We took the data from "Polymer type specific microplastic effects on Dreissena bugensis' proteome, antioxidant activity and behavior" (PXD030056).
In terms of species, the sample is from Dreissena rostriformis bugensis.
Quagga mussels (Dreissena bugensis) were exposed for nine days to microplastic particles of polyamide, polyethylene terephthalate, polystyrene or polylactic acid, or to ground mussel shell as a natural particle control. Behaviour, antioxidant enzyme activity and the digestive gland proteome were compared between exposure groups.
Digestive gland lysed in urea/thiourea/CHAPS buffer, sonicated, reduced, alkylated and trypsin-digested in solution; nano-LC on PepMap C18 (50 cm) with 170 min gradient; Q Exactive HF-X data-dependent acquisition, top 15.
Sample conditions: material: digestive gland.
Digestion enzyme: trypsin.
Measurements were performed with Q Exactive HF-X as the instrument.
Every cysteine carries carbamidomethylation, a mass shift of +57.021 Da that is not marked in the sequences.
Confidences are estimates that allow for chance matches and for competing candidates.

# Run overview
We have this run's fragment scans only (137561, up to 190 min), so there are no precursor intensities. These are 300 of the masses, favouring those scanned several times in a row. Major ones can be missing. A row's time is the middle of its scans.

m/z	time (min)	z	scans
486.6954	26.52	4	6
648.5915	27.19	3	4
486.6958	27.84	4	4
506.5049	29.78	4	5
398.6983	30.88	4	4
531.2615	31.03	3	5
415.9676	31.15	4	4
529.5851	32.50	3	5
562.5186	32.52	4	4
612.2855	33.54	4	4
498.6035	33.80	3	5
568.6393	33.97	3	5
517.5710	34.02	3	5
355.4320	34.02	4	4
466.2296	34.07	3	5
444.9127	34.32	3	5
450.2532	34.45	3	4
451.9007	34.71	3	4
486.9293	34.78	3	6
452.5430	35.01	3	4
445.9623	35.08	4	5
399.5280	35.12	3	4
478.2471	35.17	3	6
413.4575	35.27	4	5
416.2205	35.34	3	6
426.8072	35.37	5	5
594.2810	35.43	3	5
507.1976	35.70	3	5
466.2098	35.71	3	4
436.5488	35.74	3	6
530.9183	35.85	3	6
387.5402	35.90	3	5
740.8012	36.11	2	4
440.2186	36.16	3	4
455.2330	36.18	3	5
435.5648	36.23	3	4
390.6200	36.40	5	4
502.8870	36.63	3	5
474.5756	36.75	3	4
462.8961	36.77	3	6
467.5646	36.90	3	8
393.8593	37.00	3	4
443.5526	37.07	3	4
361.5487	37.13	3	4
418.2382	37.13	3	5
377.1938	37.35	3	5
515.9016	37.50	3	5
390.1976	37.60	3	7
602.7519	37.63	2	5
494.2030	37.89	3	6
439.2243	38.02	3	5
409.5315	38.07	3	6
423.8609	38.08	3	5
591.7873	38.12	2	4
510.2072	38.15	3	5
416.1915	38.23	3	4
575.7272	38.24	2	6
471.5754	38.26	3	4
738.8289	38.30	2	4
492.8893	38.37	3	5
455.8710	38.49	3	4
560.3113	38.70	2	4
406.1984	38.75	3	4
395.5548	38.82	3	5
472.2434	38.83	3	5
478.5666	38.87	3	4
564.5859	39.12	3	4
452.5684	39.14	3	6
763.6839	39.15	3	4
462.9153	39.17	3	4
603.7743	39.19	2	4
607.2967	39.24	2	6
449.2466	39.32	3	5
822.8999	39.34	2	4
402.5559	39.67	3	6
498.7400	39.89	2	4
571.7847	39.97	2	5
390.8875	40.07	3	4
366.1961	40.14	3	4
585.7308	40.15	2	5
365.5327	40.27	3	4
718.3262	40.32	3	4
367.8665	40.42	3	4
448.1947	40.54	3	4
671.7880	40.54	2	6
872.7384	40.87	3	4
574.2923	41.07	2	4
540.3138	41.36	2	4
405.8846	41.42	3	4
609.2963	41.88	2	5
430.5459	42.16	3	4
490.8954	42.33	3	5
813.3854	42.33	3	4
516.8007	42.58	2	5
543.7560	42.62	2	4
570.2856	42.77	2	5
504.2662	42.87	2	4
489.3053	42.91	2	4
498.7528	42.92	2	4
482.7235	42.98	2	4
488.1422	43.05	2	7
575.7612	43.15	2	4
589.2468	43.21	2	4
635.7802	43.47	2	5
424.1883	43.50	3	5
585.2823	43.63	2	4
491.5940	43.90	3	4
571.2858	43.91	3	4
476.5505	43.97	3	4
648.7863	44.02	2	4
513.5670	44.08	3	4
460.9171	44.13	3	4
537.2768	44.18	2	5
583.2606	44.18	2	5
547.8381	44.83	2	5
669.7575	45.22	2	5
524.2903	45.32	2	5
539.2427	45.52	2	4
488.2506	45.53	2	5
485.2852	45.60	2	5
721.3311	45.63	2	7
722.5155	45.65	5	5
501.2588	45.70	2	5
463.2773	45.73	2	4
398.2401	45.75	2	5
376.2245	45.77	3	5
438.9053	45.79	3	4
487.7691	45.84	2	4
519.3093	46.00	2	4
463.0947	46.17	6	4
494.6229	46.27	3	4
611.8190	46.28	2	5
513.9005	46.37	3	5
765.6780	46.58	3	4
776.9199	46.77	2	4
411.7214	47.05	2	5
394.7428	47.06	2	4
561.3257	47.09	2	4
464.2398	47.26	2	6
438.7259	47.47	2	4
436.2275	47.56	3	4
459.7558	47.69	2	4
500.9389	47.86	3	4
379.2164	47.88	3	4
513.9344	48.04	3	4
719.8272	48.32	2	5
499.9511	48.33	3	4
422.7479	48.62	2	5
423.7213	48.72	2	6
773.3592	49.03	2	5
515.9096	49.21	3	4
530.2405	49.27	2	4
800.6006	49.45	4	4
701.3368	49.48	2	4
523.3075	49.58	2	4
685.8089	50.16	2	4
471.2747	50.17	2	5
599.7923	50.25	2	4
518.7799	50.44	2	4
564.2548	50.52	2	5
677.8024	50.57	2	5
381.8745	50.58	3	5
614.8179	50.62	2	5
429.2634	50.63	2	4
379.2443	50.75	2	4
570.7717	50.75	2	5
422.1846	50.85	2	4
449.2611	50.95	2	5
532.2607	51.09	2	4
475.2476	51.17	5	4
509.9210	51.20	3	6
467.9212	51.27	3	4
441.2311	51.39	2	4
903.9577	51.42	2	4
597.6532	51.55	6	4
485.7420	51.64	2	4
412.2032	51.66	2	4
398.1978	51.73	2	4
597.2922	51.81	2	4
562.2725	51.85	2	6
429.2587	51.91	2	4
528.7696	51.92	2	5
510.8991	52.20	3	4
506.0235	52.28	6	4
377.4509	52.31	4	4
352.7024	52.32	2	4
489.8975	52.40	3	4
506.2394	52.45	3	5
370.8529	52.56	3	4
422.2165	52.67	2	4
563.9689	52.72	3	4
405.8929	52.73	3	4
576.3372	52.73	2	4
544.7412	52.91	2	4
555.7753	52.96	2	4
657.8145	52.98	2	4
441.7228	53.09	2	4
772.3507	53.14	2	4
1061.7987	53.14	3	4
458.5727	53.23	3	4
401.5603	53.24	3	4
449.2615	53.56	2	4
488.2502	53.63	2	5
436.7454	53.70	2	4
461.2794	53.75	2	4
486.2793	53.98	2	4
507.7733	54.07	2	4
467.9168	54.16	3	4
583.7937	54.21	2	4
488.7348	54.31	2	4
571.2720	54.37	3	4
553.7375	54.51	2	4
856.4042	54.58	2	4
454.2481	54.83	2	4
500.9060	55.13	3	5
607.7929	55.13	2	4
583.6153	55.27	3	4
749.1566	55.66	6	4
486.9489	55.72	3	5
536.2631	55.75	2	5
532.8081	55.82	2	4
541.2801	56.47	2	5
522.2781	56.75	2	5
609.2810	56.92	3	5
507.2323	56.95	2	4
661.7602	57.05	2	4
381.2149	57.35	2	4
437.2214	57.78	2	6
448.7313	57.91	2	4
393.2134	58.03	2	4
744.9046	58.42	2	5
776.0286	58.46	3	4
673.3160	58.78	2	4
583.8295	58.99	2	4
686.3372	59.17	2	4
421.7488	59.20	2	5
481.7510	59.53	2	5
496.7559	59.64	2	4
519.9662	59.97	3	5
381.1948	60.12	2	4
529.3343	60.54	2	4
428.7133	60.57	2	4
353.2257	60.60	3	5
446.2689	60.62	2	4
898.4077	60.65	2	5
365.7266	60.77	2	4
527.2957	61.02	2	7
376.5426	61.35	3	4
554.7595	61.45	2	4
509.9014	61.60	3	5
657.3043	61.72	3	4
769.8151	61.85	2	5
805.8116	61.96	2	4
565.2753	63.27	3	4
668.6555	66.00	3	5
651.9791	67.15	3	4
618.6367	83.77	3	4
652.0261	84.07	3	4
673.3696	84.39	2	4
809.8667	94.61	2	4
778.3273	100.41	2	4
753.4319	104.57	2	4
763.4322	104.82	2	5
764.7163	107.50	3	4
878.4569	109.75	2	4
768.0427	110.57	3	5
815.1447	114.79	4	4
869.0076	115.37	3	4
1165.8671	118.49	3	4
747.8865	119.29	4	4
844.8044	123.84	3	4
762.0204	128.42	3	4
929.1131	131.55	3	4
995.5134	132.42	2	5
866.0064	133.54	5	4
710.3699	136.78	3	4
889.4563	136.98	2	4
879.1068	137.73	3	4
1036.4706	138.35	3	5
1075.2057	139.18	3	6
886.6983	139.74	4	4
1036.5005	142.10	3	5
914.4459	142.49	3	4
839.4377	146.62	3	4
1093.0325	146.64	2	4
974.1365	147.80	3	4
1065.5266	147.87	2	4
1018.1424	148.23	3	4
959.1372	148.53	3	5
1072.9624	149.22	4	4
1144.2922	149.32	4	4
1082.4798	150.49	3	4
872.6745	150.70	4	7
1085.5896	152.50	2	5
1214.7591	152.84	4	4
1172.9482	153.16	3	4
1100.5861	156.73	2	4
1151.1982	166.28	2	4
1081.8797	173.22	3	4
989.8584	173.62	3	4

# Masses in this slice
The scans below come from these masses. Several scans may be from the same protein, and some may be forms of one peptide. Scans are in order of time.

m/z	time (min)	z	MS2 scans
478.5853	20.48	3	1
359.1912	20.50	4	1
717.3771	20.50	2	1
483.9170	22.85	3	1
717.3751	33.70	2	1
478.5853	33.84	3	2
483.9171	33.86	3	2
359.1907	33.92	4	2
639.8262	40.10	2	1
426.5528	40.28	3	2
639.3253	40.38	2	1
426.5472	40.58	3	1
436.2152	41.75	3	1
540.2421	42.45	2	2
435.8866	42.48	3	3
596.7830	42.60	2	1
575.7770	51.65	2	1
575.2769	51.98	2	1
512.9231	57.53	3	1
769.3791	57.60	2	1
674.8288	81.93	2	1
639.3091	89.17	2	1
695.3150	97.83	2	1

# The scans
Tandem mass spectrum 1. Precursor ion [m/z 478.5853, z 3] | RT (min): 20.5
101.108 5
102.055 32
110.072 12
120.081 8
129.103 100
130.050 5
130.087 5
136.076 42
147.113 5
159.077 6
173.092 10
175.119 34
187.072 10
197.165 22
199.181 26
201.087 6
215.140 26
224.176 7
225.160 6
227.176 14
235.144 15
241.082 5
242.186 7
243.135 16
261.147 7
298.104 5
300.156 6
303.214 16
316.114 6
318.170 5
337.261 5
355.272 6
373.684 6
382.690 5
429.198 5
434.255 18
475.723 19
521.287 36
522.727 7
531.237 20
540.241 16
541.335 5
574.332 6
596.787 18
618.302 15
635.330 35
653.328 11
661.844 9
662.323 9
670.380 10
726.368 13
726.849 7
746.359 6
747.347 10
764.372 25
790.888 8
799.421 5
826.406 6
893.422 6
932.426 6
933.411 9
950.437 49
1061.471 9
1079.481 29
Best candidate: KLLEGEENSMKR
Probability correct: 99%
Alternatives: nothing close
From: Uncharacterized protein (DPMN_148574, A0A9D4FC52, Dreissena polymorpha)
Peak assignments: y8 950.437 | y4 521.287 | y5 635.330 | y1 175.119 | immonium E 102.055 | y9 1079.481 | internal LE-CO 215.140 | internal LL-CO 199.181 | y6 764.372 | y9-H2O^2 531.237 | y8^2 475.723 | y10^2 596.787 | y3 434.255 | y9^2 540.241 | y2 303.214 | internal LE 243.135 | y5-NH3 618.302 | internal LL 227.176 | y11^2 653.328 | internal EG 187.072 | b6 670.380 | y6-NH3 747.347 | y9-H2O 1061.471 | y8-NH3 933.411 | y4^2 261.147 | b2 242.186 | b2-H2O 224.176 | internal LEG 300.156 | y8-H2O 932.426 | y6-H2O^2 373.684 | y7 893.422 | b2-NH3 225.160 | internal EGE 316.114 | b3 355.272 | internal EG-CO 159.077 | y6-H2O 746.359 | internal EGE-H2O 298.104 | b5 541.335 | y6^2 382.690 | y5^2 318.170 | a1 101.108 | internal LEGE 429.198 | b7 799.421 | b3-H2O 337.261

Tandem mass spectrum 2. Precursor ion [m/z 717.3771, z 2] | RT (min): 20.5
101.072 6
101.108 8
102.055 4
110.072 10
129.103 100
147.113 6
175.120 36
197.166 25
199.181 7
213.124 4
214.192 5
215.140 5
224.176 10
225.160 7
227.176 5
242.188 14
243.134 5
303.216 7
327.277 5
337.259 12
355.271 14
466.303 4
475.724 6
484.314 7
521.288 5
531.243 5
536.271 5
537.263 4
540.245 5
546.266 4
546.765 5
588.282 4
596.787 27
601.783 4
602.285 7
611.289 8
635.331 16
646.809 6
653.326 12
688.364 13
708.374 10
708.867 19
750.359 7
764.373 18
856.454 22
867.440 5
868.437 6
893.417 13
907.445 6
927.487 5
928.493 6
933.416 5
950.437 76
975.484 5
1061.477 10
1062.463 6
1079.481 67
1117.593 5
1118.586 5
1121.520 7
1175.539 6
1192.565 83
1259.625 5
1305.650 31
Same neutral mass as scan 1, at another charge and at about the same time. Shared peaks include that scan's y6, y7, y8, y8^2, y9, y9^2, y10^2 and y11^2.
Best candidate: KLLEGEENSMKR
Probability correct: 99%
Alternatives: nothing close
From: Uncharacterized protein (DPMN_148574, A0A9D4FC52, Dreissena polymorpha)
Peak assignments: y10 1192.565 | y8 950.437 | y9 1079.481 | y1 175.120 | y11 1305.650 | y10^2 596.787 | precursor-NH3^2 708.867 | y6 764.373 | y5 635.331 | b2 242.188 | b3 355.271 | y7 893.417 | y11^2 653.326 | b3-H2O 337.259 | y9-H2O 1061.477 | precursor-H2O^2 708.374 | b2-H2O 224.176 | a1 101.108 | b2-NH3 225.160 | b4 484.314 | internal LL-CO 199.181 | y2 303.216 | y8^2 475.724 | y10-NH3 1175.539 | y9-NH3 1062.463 | y4 521.288 | y9^2 540.245 | y9-H2O^2 531.243 | a2 214.192 | a3 327.277 | y8-NH3 933.416 | internal LE-CO 215.140 | b11 1259.625 | internal LE 243.134 | internal LL 227.176 | b4-H2O 466.303 | immonium E 102.055

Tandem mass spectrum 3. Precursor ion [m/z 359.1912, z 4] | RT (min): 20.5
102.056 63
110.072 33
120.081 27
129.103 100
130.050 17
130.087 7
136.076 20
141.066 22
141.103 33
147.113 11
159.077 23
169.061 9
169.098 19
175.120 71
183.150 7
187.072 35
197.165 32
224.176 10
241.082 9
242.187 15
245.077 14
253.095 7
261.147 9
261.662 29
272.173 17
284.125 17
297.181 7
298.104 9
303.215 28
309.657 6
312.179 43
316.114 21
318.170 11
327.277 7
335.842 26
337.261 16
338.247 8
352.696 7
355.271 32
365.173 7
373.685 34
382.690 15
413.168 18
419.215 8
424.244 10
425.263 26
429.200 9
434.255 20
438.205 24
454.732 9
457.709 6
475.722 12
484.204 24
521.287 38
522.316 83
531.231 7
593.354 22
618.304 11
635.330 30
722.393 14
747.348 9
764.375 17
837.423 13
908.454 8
Same neutral mass as scan 1, in a different charge state and at about the same time. Shared peaks include scan 1's y3, y4, y4^2, y5, y5^2, y6, y6^2 and y8^2.
Best candidate: KLLEGEENSMKR
Probability correct: 99%
Alternatives: nothing close
From: Uncharacterized protein (DPMN_148574, A0A9D4FC52, Dreissena polymorpha)
Peak assignments: y1 175.120 | immonium E 102.056 | y4 521.287 | y6-H2O^2 373.685 | b3 355.271 | y5 635.330 | y2 303.215 | y7-H2O^2 438.205 | internal EGE 316.114 | y3 434.255 | y6 764.375 | b3-H2O 337.261 | b2 242.187 | y6^2 382.690 | y8^2 475.722 | y5-NH3 618.304 | y5^2 318.170 | b2-H2O 224.176 | y4^2 261.147 | internal LEGE 429.200 | internal EGE-H2O 298.104 | y6-NH3 747.348 | b3-NH3 338.247 | a3 327.277 | y5-NH3^2 309.657
Probable co-eluting peptide: APADEAPIHR, 3+, precursor 359.52. Ions: b2 169.098 | y2 312.179 | y3 425.263 | b5 484.204 | y4 522.316 | y5 593.354 | y6 722.393 | y7 837.423

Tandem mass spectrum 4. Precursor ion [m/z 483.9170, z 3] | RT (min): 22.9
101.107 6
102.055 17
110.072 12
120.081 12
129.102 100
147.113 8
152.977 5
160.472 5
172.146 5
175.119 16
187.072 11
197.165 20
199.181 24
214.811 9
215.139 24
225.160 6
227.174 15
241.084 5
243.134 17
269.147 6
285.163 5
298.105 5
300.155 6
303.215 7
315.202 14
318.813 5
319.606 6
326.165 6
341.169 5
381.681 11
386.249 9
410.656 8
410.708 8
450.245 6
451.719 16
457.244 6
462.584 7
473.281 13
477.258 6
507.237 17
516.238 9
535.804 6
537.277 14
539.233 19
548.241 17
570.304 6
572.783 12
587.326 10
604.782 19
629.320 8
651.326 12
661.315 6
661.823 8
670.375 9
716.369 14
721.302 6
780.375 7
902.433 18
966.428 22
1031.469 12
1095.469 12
Against scan 2, the neutral mass is about 15.99 Da heavier. Recurring here: scan 2's y1 and y2. Moved by the same mass: scan 2's y4 to 537.277, y5 to 651.326, y6 to 780.375, y8 to 966.428, y9 to 1095.469.
Best candidate: KLLEGEENSM[Oxidation]KR
Probability correct: 99%
Alternatives: nothing close
From: Uncharacterized protein (DPMN_148574, A0A9D4FC52, Dreissena polymorpha)
Peak assignments: y8 966.428 | y9-H2O^2 539.233 | y10^2 604.782 | y8-CH4SO 902.433 | y9^2 548.241 | immonium E 102.055 | y1 175.119 | y4 537.277 | y6-CH4SO 716.369 | y4-CH4SO 473.281 | y10-CH4SO^2 572.783 | y5 651.326 | y9-CH4SO 1031.469 | y9 1095.469 | y6-H2O^2 381.681 | y5-CH4SO 587.326 | y3-CH4SO 386.249 | b6 670.375 | y9-CH4SO^2 516.238 | y11^2 isotope 661.823 | b11-H2O^2 629.320 | y2 303.215 | precursor-CH4SO^3 462.584 | y6 780.375 | y11^2 661.315 | b8^2 457.244 | b2-NH3 225.160 | a1 101.107 | y3 450.245 | y5^2 326.165 | internal LEG 300.155 | y4^2 269.147

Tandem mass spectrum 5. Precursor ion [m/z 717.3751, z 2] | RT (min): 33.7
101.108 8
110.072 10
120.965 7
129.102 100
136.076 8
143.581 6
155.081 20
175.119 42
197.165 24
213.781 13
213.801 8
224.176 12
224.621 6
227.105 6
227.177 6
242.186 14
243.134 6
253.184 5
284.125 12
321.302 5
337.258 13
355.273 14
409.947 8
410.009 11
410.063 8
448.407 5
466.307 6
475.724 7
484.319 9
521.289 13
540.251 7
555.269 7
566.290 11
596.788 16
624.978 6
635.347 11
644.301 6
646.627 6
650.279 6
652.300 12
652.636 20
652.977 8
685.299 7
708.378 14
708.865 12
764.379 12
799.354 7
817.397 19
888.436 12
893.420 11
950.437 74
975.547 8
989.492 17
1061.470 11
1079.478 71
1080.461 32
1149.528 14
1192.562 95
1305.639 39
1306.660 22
The same neutral mass as scan 3, at another charge, but 13 min later. Shared peaks include scan 3's b2, b3, y1, y4, y6 and y8^2.
Best candidate: KLLEGEENSMKR
Probability correct: 99%
Alternatives: nothing close
From: Uncharacterized protein (DPMN_148574, A0A9D4FC52, Dreissena polymorpha)
Peak assignments: y10 1192.562 | y8 950.437 | y9 1079.478 | y1 175.119 | y11 1305.639 | y10^2 596.788 | b3 355.273 | precursor-H2O^2 708.378 | b2 242.186 | b3-H2O 337.258 | y4 521.289 | precursor-NH3^2 708.865 | b2-H2O 224.176 | y6 764.379 | y7 893.420 | y9-H2O 1061.470 | b4 484.319 | a1 101.108 | y8^2 475.724 | y9^2 540.251 | internal LE 243.134 | b4-H2O 466.307 | internal LL 227.177

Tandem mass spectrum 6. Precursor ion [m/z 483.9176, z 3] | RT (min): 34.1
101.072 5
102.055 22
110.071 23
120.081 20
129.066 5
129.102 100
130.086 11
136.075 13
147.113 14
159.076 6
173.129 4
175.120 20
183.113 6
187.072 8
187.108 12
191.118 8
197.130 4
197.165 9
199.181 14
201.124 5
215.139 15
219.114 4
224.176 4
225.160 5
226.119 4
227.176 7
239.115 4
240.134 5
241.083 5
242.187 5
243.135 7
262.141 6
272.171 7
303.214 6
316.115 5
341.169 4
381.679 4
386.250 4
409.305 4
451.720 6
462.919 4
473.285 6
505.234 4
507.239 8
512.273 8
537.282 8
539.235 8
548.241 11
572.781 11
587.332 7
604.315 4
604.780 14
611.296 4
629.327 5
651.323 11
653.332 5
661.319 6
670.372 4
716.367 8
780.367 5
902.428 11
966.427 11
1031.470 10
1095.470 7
Same precursor as scan 4, but 11 min later. The peaks in common include that scan's y4, y5, y6, y8, y9, y9^2, y10^2 and y11^2.
Best candidate: KLLEGEENSM[Oxidation]KR
Probability correct: 99%
Alternatives: nothing close
From: Uncharacterized protein (DPMN_148574, A0A9D4FC52, Dreissena polymorpha)
Peak assignments: immonium E 102.055 | y1 175.120 | y10^2 604.780 | y5 651.323 | y10-CH4SO^2 572.781 | y8-CH4SO 902.428 | y9^2 548.241 | y8 966.427 | y9-CH4SO 1031.470 | y4 537.282 | y9-H2O^2 539.235 | y6-CH4SO 716.367 | y9 1095.470 | y4-CH4SO 473.285 | y11^2 661.319 | y2 303.214 | b2 242.187 | y6 780.367 | internal EGE 316.115 | b2-NH3 225.160 | y11-CH4SO^2 629.327 | b2-H2O 224.176 | y3-CH4SO 386.250 | b6 670.372 | y6-H2O^2 381.679

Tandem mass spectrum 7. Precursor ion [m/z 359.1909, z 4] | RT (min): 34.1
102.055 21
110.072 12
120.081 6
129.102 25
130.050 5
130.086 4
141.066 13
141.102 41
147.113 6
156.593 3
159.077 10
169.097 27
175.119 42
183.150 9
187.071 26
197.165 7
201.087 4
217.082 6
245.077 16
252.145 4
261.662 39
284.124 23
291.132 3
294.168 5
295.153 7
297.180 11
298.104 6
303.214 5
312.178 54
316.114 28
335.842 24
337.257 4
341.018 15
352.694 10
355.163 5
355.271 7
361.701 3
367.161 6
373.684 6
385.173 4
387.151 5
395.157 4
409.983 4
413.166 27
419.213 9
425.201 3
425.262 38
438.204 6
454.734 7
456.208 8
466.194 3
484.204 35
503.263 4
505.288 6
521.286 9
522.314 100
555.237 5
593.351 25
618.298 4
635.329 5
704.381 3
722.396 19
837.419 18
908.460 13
The same neutral mass as scan 1, at another charge, but 14 min later. The peaks in common include scan 1's b3, y1, y2, y4 and y5.
Best candidate: KLLEGEENSMKR
Probability correct: 90%
Alternatives: nothing close
From: Uncharacterized protein (DPMN_148574, A0A9D4FC52, Dreissena polymorpha)
Peak assignments: y1 175.119 | immonium E 102.055 | y4 521.286 | b3 355.271 | y6-H2O^2 373.684 | y7-H2O^2 438.204 | y5 635.329 | y2 303.214 | b3-H2O 337.257 | y5-NH3 618.298 | y4-H2O^2 252.145
Probable co-eluting peptide: APADEAPIHR, 3+, precursor 359.52. Ions: b2 169.097 | y2 312.178 | b4 355.163 | y3 425.262 | b5 484.204 | y4 522.314 | y5 593.351 | y6 722.396 | y7 837.419 | y8 908.460

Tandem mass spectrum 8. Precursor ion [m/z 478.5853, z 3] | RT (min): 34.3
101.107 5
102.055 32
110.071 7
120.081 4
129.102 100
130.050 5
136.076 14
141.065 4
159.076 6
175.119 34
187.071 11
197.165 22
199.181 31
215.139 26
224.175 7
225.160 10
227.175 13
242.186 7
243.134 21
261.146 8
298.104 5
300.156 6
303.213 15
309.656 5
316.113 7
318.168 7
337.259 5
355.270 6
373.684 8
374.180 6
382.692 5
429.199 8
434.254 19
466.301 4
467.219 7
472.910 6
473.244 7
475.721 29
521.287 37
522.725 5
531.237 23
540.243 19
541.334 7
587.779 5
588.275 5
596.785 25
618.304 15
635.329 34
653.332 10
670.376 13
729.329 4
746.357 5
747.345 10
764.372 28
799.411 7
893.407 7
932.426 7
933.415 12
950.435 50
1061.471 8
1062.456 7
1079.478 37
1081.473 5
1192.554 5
The same precursor as scan 1, but 14 min later. The peaks in common include scan 1's y6^2, y7, y8, y8^2, y9, y9^2, y10^2 and y11^2.
Best candidate: KLLEGEENSMKR
Probability correct: 99%
Alternatives: nothing close
From: Uncharacterized protein (DPMN_148574, A0A9D4FC52, Dreissena polymorpha)
Peak assignments: y8 950.435 | y4 521.287 | y9 1079.478 | y5 635.329 | y1 175.119 | immonium E 102.055 | internal LL-CO 199.181 | y8^2 475.721 | y6 764.372 | internal LE-CO 215.139 | y10^2 596.785 | y9-H2O^2 531.237 | internal LE 243.134 | y9^2 540.243 | y3 434.254 | y2 303.213 | y5-NH3 618.304 | b6 670.376 | internal LL 227.175 | y8-NH3 933.415 | internal EG 187.071 | y11^2 653.332 | b2-NH3 225.160 | y6-NH3 747.345 | y4^2 261.146 | y6-H2O^2 373.684 | y9-H2O 1061.471 | internal LEGE 429.199 | y8-H2O 932.426 | b5 541.334 | y7 893.407 | precursor-NH3^3 isotope 473.244 | internal EGE 316.113 | b2 242.186 | y5^2 318.168 | b2-H2O 224.175 | y9-NH3 1062.456 | internal EG-CO 159.076 | precursor-NH3^3 472.910 | y6-NH3^2 374.180 | internal LEG 300.156 | b3 355.270 | a1 101.107 | y10-NH3^2 588.275 | y6^2 382.692 | b3-H2O 337.259 | y6-H2O 746.357 | internal EGE-H2O 298.104 | y10 1192.554 | y5-NH3^2 309.656 | y10-H2O^2 587.779 | b4-H2O 466.301

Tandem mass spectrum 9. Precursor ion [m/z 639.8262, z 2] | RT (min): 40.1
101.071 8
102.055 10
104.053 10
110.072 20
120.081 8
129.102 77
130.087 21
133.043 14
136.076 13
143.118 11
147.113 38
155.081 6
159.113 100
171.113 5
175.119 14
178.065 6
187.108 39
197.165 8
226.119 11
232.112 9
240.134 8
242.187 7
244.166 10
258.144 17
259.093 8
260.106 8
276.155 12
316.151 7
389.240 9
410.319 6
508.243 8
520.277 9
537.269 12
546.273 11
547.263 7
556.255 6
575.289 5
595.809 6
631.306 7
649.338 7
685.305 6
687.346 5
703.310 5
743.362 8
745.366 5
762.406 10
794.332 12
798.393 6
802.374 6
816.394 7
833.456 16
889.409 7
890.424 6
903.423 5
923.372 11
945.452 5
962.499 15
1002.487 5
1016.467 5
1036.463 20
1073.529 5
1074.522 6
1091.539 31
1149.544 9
Best candidate: KLLEGEENSMK isolated at M+1
Probability correct: 99%
Alternatives: nothing close
From: Uncharacterized protein (DPMN_148574, A0A9D4FC52, Dreissena polymorpha)
Peak assignments: y1-H2O 129.102 | y1 147.113 | y1-NH3 130.087 | y9 1036.463 | y7 794.332 | y8 923.372 | immonium M 104.053 | immonium E 102.055 | y10 1149.544 | b2 242.187

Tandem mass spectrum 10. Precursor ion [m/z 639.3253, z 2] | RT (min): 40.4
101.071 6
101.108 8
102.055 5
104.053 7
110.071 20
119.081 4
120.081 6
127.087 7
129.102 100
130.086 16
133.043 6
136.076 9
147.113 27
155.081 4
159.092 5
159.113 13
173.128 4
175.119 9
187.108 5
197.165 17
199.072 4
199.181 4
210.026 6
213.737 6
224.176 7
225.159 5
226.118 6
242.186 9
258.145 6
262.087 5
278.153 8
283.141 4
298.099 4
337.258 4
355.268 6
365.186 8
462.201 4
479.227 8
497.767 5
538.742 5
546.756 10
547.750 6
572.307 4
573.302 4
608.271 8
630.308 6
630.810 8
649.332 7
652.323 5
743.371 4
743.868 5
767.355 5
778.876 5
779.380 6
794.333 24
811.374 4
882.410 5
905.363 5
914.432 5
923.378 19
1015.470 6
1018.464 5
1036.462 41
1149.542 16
Against scan 1, the neutral mass is about 156.10 Da lighter. Recurring here: scan 1's b2 and b3. Moved by the same mass: that scan's y2 to 147.113 (y1 here), y3 to 278.153 (y2 here), y4 to 365.186 (y3 here), y5 to 479.227 (y4 here), y6 to 608.271 (y5 here).
Best candidate: KLLEGEENSMK
Probability correct: 99%
Alternatives: nothing close
From: Uncharacterized protein (DPMN_148574, A0A9D4FC52, Dreissena polymorpha)
Peak assignments: y1-H2O 129.102 | y9 1036.462 | y1 147.113 | y7 794.333 | y8 923.378 | y1-NH3 130.086 | y10 1149.542 | b2 242.186 | y3 365.186 | y2 278.153 | precursor-NH3^2 630.810 | a1 101.108 | y5 608.271 | y4 479.227 | immonium M 104.053 | b2-H2O 224.176 | b3 355.268 | y8-H2O 905.363 | immonium E 102.055 | b2-NH3 225.159 | b3-H2O 337.258

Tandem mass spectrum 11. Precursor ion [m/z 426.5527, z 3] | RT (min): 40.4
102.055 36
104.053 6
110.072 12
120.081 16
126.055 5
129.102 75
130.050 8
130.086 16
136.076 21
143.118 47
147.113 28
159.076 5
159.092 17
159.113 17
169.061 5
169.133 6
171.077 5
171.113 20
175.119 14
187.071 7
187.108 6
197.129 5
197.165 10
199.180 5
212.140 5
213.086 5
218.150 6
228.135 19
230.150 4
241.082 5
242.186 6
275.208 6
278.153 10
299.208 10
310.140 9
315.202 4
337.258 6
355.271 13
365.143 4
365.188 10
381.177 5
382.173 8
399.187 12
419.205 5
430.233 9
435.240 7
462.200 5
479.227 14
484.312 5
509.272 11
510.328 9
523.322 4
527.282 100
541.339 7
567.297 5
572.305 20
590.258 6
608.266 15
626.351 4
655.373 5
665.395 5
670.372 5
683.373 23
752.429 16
The same neutral mass as scan 10, at another charge and at about the same time. Shared peaks include scan 10's b2, b3, y1, y2, y3, y4 and y5.
Best candidate: KLLEGEENSMK
Probability correct: 99%
Alternatives: nothing close
From: Uncharacterized protein (DPMN_148574, A0A9D4FC52, Dreissena polymorpha)
Peak assignments: y1-H2O 129.102 | immonium E 102.055 | y1 147.113 | y1-NH3 130.086 | y5 608.266 | y4 479.227 | b3 355.271 | y3 365.188 | y2 278.153 | b5 541.339 | b3-H2O^2 169.133 | y5-H2O 590.258 | b3-H2O 337.258 | immonium M 104.053 | b2 242.186 | b6 670.372 | b4 484.312 | b5-H2O 523.322
Probable co-eluting peptide: AVGVPPDAK, 2+, precursor 427.24. Ions: b2 171.113 | y2 218.150 | b3 228.135 | y5 527.282 | y6 626.351 | y7 683.373

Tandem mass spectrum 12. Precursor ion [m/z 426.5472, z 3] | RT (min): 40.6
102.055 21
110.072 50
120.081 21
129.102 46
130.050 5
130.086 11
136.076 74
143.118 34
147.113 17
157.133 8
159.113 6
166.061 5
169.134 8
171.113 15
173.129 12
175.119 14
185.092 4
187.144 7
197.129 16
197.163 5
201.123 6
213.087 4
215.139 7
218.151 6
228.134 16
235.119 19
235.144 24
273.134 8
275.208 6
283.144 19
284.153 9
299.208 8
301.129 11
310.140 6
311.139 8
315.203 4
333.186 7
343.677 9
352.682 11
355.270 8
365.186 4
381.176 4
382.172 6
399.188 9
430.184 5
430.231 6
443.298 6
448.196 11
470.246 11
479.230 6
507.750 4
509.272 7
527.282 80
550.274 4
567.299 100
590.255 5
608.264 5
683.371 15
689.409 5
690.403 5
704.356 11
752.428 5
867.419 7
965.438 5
Same neutral mass as scan 10, in a different charge state and at about the same time. Recurring here: scan 10's b3, y1, y3 and y4.
Best candidate: KLLEGEENSMK
Probability correct: 90%
Alternatives: nothing close
From: Uncharacterized protein (DPMN_148574, A0A9D4FC52, Dreissena polymorpha)
Peak assignments: y1-H2O 129.102 | immonium E 102.055 | y1 147.113 | y1-NH3 130.086 | b3 355.270 | b3-H2O^2 169.134 | y4 479.230 | y5-H2O 590.255 | y3 365.186
Probable co-eluting peptide: AVGVPPDAK, 2+, precursor 427.24. Ions: b2 171.113 | y2 218.151 | b3 228.134 | y4 430.231 | y5 527.282 | y7 683.371

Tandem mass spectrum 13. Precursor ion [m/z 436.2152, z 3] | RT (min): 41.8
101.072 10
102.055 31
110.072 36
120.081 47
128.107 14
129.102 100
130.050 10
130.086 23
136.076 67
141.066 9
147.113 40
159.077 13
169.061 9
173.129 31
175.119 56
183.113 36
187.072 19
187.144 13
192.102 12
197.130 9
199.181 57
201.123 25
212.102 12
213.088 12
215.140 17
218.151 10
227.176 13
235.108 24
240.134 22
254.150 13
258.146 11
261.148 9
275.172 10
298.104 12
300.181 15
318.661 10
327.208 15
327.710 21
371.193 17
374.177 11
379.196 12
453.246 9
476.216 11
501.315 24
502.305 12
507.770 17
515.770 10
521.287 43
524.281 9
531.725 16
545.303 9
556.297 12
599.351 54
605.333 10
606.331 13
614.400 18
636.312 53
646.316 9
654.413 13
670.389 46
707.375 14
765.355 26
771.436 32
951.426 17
Relative to scan 1, the neutral mass is about 127.11 Da lighter. The peaks in common include scan 1's y1, y4 and y4^2.
Best candidate: LLEGEEN[Deamidated]SMKR
Probability correct: 99%
Alternatives: nothing close
From: Uncharacterized protein (DPMN_148574, A0A9D4FC52, Dreissena polymorpha)
Peak assignments: a2 199.181 | y1 175.119 | y5 636.312 | y4 521.287 | immonium E 102.055 | y6 765.355 | y8 951.426 | b2 227.176 | y6-H2O^2 374.177 | y8^2 476.216 | y5^2 318.661 | y4^2 261.148

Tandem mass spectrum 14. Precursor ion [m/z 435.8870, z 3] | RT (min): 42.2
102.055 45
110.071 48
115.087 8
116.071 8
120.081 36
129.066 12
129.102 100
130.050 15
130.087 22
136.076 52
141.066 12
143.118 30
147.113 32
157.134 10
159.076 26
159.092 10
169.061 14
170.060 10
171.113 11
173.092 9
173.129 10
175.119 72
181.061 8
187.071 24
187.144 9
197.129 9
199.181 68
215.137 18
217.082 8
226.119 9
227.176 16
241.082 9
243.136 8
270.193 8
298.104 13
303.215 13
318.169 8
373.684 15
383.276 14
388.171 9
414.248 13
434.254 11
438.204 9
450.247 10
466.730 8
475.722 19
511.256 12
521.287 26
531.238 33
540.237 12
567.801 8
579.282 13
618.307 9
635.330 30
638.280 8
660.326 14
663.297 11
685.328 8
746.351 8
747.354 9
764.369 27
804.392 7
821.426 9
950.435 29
Against scan 13, this peptide measures about 0.98 Da lighter. The peaks in common include scan 13's b2, y1 and y4. Moved by the same mass, divided by the ion's charge: scan 13's y5 to 635.330, y5^2 to 318.169, y6 to 764.369, y8 to 950.435, y8^2 to 475.722.
Best candidate: LLEGEENSMKR
Probability correct: 99%
Alternatives: nothing close
From: Uncharacterized protein (DPMN_148574, A0A9D4FC52, Dreissena polymorpha)
Peak assignments: y1 175.119 | a2 199.181 | immonium E 102.055 | y9-H2O^2 531.238 | y5 635.330 | y8 950.435 | y6 764.369 | y4 521.287 | y8^2 475.722 | b2 227.176 | y6-H2O^2 373.684 | y2 303.215 | y3 434.254 | y5-NH3 618.307 | y7-H2O^2 438.204 | y5^2 318.169

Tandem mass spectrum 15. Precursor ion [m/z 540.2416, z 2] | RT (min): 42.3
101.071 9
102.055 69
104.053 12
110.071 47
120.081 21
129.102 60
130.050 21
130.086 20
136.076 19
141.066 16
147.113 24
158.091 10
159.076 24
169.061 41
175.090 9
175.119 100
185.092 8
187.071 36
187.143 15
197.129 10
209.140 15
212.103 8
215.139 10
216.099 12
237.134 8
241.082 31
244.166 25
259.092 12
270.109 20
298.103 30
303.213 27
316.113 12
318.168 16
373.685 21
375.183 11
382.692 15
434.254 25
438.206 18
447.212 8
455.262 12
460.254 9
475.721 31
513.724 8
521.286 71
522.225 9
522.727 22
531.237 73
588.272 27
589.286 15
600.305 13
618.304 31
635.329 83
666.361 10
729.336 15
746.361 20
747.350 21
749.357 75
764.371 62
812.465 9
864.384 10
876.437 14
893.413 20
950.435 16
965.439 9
Compared with scan 14, this peptide measures about 226.17 Da lighter. Shared peaks include that scan's y2, y3, y4, y5, y5^2, y6, y8 and y8^2.
Best candidate: EGEENSMKR
Probability correct: 99%
Alternatives: nothing close
From: Uncharacterized protein (DPMN_148574, A0A9D4FC52, Dreissena polymorpha)
Peak assignments: y1 175.119 | y5 635.329 | precursor-H2O^2 531.237 | y4 521.286 | a1 102.055 | y6 764.371 | b2-H2O 169.061 | b2 187.071 | y5-NH3 618.304 | internal EE-H2O 241.082 | y8^2 475.721 | b3-H2O 298.103 | y2 303.213 | y3 434.254 | a2 159.076 | y6-NH3 747.350 | y6-H2O^2 373.685 | y7 893.413 | y6-H2O 746.361 | y7-H2O^2 438.206 | y5^2 318.168 | y8 950.435 | y6^2 382.692 | immonium M 104.053 | b3 316.113 | internal EE 259.092 | y1-NH3 158.091 | y7^2 447.212

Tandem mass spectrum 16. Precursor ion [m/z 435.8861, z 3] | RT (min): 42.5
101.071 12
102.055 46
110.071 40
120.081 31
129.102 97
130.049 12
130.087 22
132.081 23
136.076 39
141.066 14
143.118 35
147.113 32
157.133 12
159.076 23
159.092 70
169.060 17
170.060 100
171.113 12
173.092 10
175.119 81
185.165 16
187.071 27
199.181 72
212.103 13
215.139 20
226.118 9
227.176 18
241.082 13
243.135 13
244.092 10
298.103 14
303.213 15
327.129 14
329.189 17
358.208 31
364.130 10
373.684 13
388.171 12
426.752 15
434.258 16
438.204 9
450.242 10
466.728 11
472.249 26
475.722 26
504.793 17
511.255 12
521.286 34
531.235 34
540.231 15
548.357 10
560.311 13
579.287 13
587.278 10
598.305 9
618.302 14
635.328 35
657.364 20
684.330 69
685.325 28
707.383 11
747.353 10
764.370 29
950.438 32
Same precursor as scan 14 and at about the same time. Recurring here: that scan's y1, y2, y3, y4, y5, y6, y8 and y8^2.
Best candidate: LLEGEENSMKR
Probability correct: 99%
Alternatives: nothing close
From: Uncharacterized protein (DPMN_148574, A0A9D4FC52, Dreissena polymorpha)
Peak assignments: y1 175.119 | a2 199.181 | immonium E 102.055 | y5 635.328 | y9-H2O^2 531.235 | y4 521.286 | y8 950.438 | y6 764.370 | y8^2 475.722 | b2 227.176 | y3 434.258 | y2 303.213 | y5-NH3 618.302 | y6-H2O^2 373.684 | y6-NH3 747.353 | y7-H2O^2 438.204

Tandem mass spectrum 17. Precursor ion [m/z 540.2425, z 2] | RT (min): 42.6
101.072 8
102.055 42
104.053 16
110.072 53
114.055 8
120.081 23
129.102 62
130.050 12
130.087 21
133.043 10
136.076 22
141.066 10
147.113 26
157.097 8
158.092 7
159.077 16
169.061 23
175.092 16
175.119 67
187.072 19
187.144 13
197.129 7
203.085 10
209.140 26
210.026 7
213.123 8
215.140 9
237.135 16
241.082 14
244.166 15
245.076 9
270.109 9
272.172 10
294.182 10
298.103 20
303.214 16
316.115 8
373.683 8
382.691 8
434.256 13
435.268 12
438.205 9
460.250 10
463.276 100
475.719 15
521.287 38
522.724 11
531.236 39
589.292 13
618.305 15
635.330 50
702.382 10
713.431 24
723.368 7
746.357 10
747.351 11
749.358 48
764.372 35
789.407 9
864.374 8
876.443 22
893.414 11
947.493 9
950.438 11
The same precursor as scan 15 and at about the same time. Shared peaks include scan 15's y3, y4, y5, y6, y6^2, y7, y8 and y8^2.
Best candidate: EGEENSMKR
Probability correct: 99%
Alternatives: nothing close
From: Uncharacterized protein (DPMN_148574, A0A9D4FC52, Dreissena polymorpha)
Peak assignments: y1 175.119 | y5 635.330 | a1 102.055 | precursor-H2O^2 531.236 | y4 521.287 | y6 764.372 | b2-H2O 169.061 | b3-H2O 298.103 | b2 187.072 | immonium M 104.053 | y2 303.214 | a2 159.077 | y8^2 475.719 | y5-NH3 618.305 | y3 434.256 | y8 950.438 | y6-NH3 747.351 | y7 893.414 | y6-H2O 746.357 | y7-H2O^2 438.205 | y6^2 382.691 | b3 316.115 | y6-H2O^2 373.683 | y1-NH3 158.092

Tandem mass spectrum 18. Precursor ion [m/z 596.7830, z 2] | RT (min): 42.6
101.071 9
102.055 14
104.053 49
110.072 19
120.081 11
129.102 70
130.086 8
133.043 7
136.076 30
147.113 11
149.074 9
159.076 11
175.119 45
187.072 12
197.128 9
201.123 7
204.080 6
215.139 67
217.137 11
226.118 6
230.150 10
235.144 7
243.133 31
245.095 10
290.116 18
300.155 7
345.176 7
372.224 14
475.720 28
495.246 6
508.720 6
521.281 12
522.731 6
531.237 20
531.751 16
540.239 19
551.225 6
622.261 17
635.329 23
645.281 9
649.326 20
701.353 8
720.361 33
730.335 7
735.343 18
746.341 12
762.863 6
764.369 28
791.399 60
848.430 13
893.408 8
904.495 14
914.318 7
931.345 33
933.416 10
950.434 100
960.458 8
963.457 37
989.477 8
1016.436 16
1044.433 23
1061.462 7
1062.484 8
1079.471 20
Compared with scan 17, this peptide measures about 113.08 Da heavier. Recurring here: that scan's y1, y4, y5, y6, y7, y8 and y8^2. Shifted by that mass: scan 17's b2 to 300.155 (b3 here).
Best candidate: LEGEENSMKR
Probability correct: 99%
Alternatives: nothing close
From: Uncharacterized protein (DPMN_148574, A0A9D4FC52, Dreissena polymorpha)
Peak assignments: y8 950.434 | a2 215.139 | immonium M 104.053 | y1 175.119 | b2 243.133 | y6 764.369 | y8^2 475.720 | y5 635.329 | y9-H2O^2 531.237 | y9 1079.471 | y9^2 540.239 | immonium E 102.055 | y4 521.281 | y8-NH3 933.416 | y7 893.408 | y9-H2O 1061.462 | b3 300.155

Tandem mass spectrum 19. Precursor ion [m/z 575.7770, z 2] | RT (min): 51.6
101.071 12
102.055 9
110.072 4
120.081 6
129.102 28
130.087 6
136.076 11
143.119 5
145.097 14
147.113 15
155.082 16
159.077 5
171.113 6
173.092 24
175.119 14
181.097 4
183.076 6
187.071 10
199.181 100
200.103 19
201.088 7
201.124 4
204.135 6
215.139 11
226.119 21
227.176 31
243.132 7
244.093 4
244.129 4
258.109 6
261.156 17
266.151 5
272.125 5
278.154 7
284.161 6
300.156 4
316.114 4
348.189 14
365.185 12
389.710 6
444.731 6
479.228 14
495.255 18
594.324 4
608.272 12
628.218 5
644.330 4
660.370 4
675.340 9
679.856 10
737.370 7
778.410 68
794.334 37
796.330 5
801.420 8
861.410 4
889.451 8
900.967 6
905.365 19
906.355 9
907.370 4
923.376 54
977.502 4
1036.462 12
Best candidate: LLEGEENSMK isolated at M+1
Probability correct: 99%
Alternatives: nothing close
From: Uncharacterized protein (DPMN_148574, A0A9D4FC52, Dreissena polymorpha)
Peak assignments: a2 199.181 | y8 923.376 | y7 794.334 | b2 227.176 | y1-H2O 129.102 | y8-H2O 905.365 | y1 147.113 | y4 479.228 | y9 1036.462 | y3 365.185 | y5 608.272 | immonium E 102.055 | y8-NH3 906.355 | y2 278.154 | y1-NH3 130.087 | internal LEG 300.156 | internal EGE 316.114

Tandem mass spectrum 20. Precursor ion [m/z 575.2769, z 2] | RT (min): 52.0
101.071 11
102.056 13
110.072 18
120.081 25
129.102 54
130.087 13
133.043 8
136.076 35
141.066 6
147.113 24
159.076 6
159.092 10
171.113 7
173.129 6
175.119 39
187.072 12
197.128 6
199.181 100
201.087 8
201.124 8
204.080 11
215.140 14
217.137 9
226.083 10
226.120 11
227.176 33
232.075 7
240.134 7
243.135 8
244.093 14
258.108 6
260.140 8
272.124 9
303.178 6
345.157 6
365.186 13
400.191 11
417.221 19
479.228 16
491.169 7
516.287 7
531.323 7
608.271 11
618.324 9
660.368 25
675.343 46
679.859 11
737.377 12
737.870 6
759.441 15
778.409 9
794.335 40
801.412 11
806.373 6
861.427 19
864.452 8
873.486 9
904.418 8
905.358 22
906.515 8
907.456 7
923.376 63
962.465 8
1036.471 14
Compared with scan 12, this peptide measures about 128.08 Da lighter. Recurring here: scan 12's y1, y3 and y4.
Best candidate: LLEGEENSMK
Probability correct: 99%
Alternatives: nothing close
From: Uncharacterized protein (DPMN_148574, A0A9D4FC52, Dreissena polymorpha)
Peak assignments: a2 199.181 | y8 923.376 | y1-H2O 129.102 | y7 794.335 | b2 227.176 | y1 147.113 | y4 479.228 | y9 1036.471 | y1-NH3 130.087 | y3 365.186 | immonium E 102.056 | y5 608.271

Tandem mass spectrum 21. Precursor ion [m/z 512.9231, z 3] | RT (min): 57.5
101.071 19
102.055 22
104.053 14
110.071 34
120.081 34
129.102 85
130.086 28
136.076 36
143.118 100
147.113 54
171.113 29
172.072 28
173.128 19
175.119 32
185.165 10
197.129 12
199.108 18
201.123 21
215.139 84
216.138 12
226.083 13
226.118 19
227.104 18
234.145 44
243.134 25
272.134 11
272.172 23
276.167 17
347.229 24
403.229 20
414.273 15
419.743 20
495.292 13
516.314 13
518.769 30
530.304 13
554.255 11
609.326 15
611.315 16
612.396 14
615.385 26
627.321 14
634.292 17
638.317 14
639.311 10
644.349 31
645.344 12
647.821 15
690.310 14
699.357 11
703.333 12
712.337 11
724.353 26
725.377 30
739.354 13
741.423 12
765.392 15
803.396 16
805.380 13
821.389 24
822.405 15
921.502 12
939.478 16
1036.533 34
Best candidate: LENGSPSKDFDLSK
Probability correct: 99%
Alternatives: nothing close
From: Uncharacterized protein (DPMN_148574, A0A9D4FC52, Dreissena polymorpha)
Peak assignments: y1-H2O 129.102 | a2 215.139 | y1 147.113 | y2 234.145 | immonium F 120.081 | y9 1036.533 | y9^2 518.769 | y1-NH3 130.086 | y6 724.353 | b2 243.134 | y3 347.229 | immonium E 102.055 | y8 939.478 | y12^2 647.821 | y5 609.326 | internal PSKDFD 690.310 | y13-H2O^2 703.333 | y2-H2O 216.138 | y13^2 712.337 | y12-NH3^2 639.311

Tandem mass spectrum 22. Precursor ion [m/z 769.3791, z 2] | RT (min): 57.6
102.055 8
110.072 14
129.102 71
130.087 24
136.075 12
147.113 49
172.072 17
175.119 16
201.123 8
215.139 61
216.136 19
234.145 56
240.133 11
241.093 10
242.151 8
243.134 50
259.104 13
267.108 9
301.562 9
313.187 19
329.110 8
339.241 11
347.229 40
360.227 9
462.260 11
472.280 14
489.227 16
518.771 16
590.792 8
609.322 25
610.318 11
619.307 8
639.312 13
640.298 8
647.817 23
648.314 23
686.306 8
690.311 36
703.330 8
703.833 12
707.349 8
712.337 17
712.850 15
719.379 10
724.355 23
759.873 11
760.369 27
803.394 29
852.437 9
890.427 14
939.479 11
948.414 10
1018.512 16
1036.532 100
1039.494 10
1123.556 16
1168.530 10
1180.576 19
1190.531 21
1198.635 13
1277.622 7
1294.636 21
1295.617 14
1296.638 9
Best candidate: LENGSPSKDFDLSK isolated at M+1
Probability correct: 99%
Alternatives: nothing close
From: Uncharacterized protein (DPMN_148574, A0A9D4FC52, Dreissena polymorpha)
Peak assignments: y9 1036.532 | y1-H2O 129.102 | a2 215.139 | y2 234.145 | b2 243.134 | y1 147.113 | y3 347.229 | internal PSKDFD 690.311 | precursor-NH3^2 760.369 | y5 609.322 | y1-NH3 130.087 | y12^2 isotope 648.314 | y6 724.355 | y12^2 647.817 | y12 1294.636 | b11 1190.531 | y11 1180.576 | y2-H2O 216.136 | internal PSK 313.187 | internal NG 172.072 | y13^2 712.337 | y9^2 518.771 | y9-H2O 1018.512 | y10 1123.556 | internal NGS 259.104 | y12-NH3^2 639.312 | y13-NH3^2 703.833 | y4 462.260 | precursor-H2O^2 759.873 | y8 939.479 | internal NGS-H2O 241.093 | y7 852.437 | y13-H2O^2 703.330 | immonium E 102.055 | internal LS 201.123 | y11^2 590.792 | y12-NH3 1277.622

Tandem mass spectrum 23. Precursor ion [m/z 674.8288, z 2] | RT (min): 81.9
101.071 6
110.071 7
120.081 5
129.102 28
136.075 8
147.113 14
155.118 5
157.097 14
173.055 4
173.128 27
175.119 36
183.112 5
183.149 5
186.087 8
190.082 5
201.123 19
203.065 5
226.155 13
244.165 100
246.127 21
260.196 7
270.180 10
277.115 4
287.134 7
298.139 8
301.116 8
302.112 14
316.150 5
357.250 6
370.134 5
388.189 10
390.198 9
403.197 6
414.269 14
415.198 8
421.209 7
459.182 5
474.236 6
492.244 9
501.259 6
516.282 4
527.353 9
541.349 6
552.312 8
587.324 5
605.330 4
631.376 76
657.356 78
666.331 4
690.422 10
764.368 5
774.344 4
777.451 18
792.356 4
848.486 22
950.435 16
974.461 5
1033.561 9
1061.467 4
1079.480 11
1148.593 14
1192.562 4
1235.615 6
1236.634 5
Relative to scan 14, the neutral mass is about 43.00 Da heavier. Shared peaks include scan 14's y1, y6 and y8. Shifted by that mass: that scan's b2 to 270.180.
Best candidate: [Carbamyl]-LLEGEENSMKR
Probability correct: 85%
Alternatives: another sequence or form (15%)
From: Uncharacterized protein (DPMN_148574, A0A9D4FC52, Dreissena polymorpha)
Peak assignments: y1 175.119 | a1 129.102 | y8 950.435 | b1 157.097 | y9 1079.480 | b2 270.180 | y6 764.368 | y10 1192.562 | y9-H2O 1061.467

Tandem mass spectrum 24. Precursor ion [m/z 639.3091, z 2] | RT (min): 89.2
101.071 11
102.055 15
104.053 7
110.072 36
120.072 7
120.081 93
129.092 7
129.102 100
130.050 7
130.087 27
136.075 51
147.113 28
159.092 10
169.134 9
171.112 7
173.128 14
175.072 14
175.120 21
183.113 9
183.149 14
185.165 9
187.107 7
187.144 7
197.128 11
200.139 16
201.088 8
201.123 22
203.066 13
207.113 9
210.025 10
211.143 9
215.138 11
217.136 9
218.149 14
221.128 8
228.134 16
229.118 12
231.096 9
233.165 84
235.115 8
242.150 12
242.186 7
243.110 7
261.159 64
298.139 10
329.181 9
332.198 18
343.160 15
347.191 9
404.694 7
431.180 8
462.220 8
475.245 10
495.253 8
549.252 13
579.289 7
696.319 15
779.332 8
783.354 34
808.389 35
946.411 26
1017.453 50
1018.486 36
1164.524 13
Best candidate: not identified

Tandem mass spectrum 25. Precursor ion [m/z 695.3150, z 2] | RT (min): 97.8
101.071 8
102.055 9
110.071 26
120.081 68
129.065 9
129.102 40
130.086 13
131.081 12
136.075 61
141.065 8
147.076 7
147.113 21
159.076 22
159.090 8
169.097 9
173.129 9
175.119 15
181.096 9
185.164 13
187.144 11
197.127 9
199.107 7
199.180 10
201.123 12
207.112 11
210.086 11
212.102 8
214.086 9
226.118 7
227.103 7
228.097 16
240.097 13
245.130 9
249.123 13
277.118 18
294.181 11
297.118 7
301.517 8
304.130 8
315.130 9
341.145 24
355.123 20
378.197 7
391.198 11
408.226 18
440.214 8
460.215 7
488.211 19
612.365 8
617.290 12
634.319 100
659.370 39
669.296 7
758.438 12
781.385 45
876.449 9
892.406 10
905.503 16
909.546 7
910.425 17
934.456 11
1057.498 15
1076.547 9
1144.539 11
Best candidate: no reliable match

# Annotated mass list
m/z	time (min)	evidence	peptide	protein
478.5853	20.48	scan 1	KLLEGEENSMKR	Uncharacterized protein (A0A9D4FC52)
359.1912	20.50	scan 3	KLLEGEENSMKR	Uncharacterized protein (A0A9D4FC52)
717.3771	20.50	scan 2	KLLEGEENSMKR	Uncharacterized protein (A0A9D4FC52)
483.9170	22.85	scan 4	KLLEGEENSM[Oxidation]KR	Uncharacterized protein (A0A9D4FC52)
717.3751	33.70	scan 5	KLLEGEENSMKR	Uncharacterized protein (A0A9D4FC52)
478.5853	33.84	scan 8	KLLEGEENSMKR	Uncharacterized protein (A0A9D4FC52)
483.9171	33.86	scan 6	KLLEGEENSM[Oxidation]KR	Uncharacterized protein (A0A9D4FC52)
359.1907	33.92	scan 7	KLLEGEENSMKR	Uncharacterized protein (A0A9D4FC52)
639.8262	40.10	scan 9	KLLEGEENSMK isolated at M+1	Uncharacterized protein (A0A9D4FC52)
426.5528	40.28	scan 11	KLLEGEENSMK	Uncharacterized protein (A0A9D4FC52)
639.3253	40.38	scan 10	KLLEGEENSMK	Uncharacterized protein (A0A9D4FC52)
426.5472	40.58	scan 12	KLLEGEENSMK	Uncharacterized protein (A0A9D4FC52)
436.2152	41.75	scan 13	LLEGEEN[Deamidated]SMKR	Uncharacterized protein (A0A9D4FC52)
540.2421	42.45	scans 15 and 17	EGEENSMKR	Uncharacterized protein (A0A9D4FC52)
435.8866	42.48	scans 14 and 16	LLEGEENSMKR	Uncharacterized protein (A0A9D4FC52)
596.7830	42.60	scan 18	LEGEENSMKR	Uncharacterized protein (A0A9D4FC52)
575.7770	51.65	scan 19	LLEGEENSMK isolated at M+1	Uncharacterized protein (A0A9D4FC52)
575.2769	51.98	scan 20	LLEGEENSMK	Uncharacterized protein (A0A9D4FC52)
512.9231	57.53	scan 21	LENGSPSKDFDLSK	Uncharacterized protein (A0A9D4FC52)
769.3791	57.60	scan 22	LENGSPSKDFDLSK isolated at M+1	Uncharacterized protein (A0A9D4FC52)
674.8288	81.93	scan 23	[Carbamyl]-LLEGEENSMKR	Uncharacterized protein (A0A9D4FC52)
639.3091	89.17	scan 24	no label	-
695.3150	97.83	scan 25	no label	-

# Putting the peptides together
- Scans 1, 2, 3, 4, 5, 6, 7, 8, 9, 10, 11, 12, 13, 14, 15, 16, 17, 18, 19, 20, 21, 22 and 23: 7 peptides of Uncharacterized protein (DPMN_148574, A0A9D4FC52, Dreissena polymorpha). These scans cover residues 143-154 and 247-260 of its 342 residues.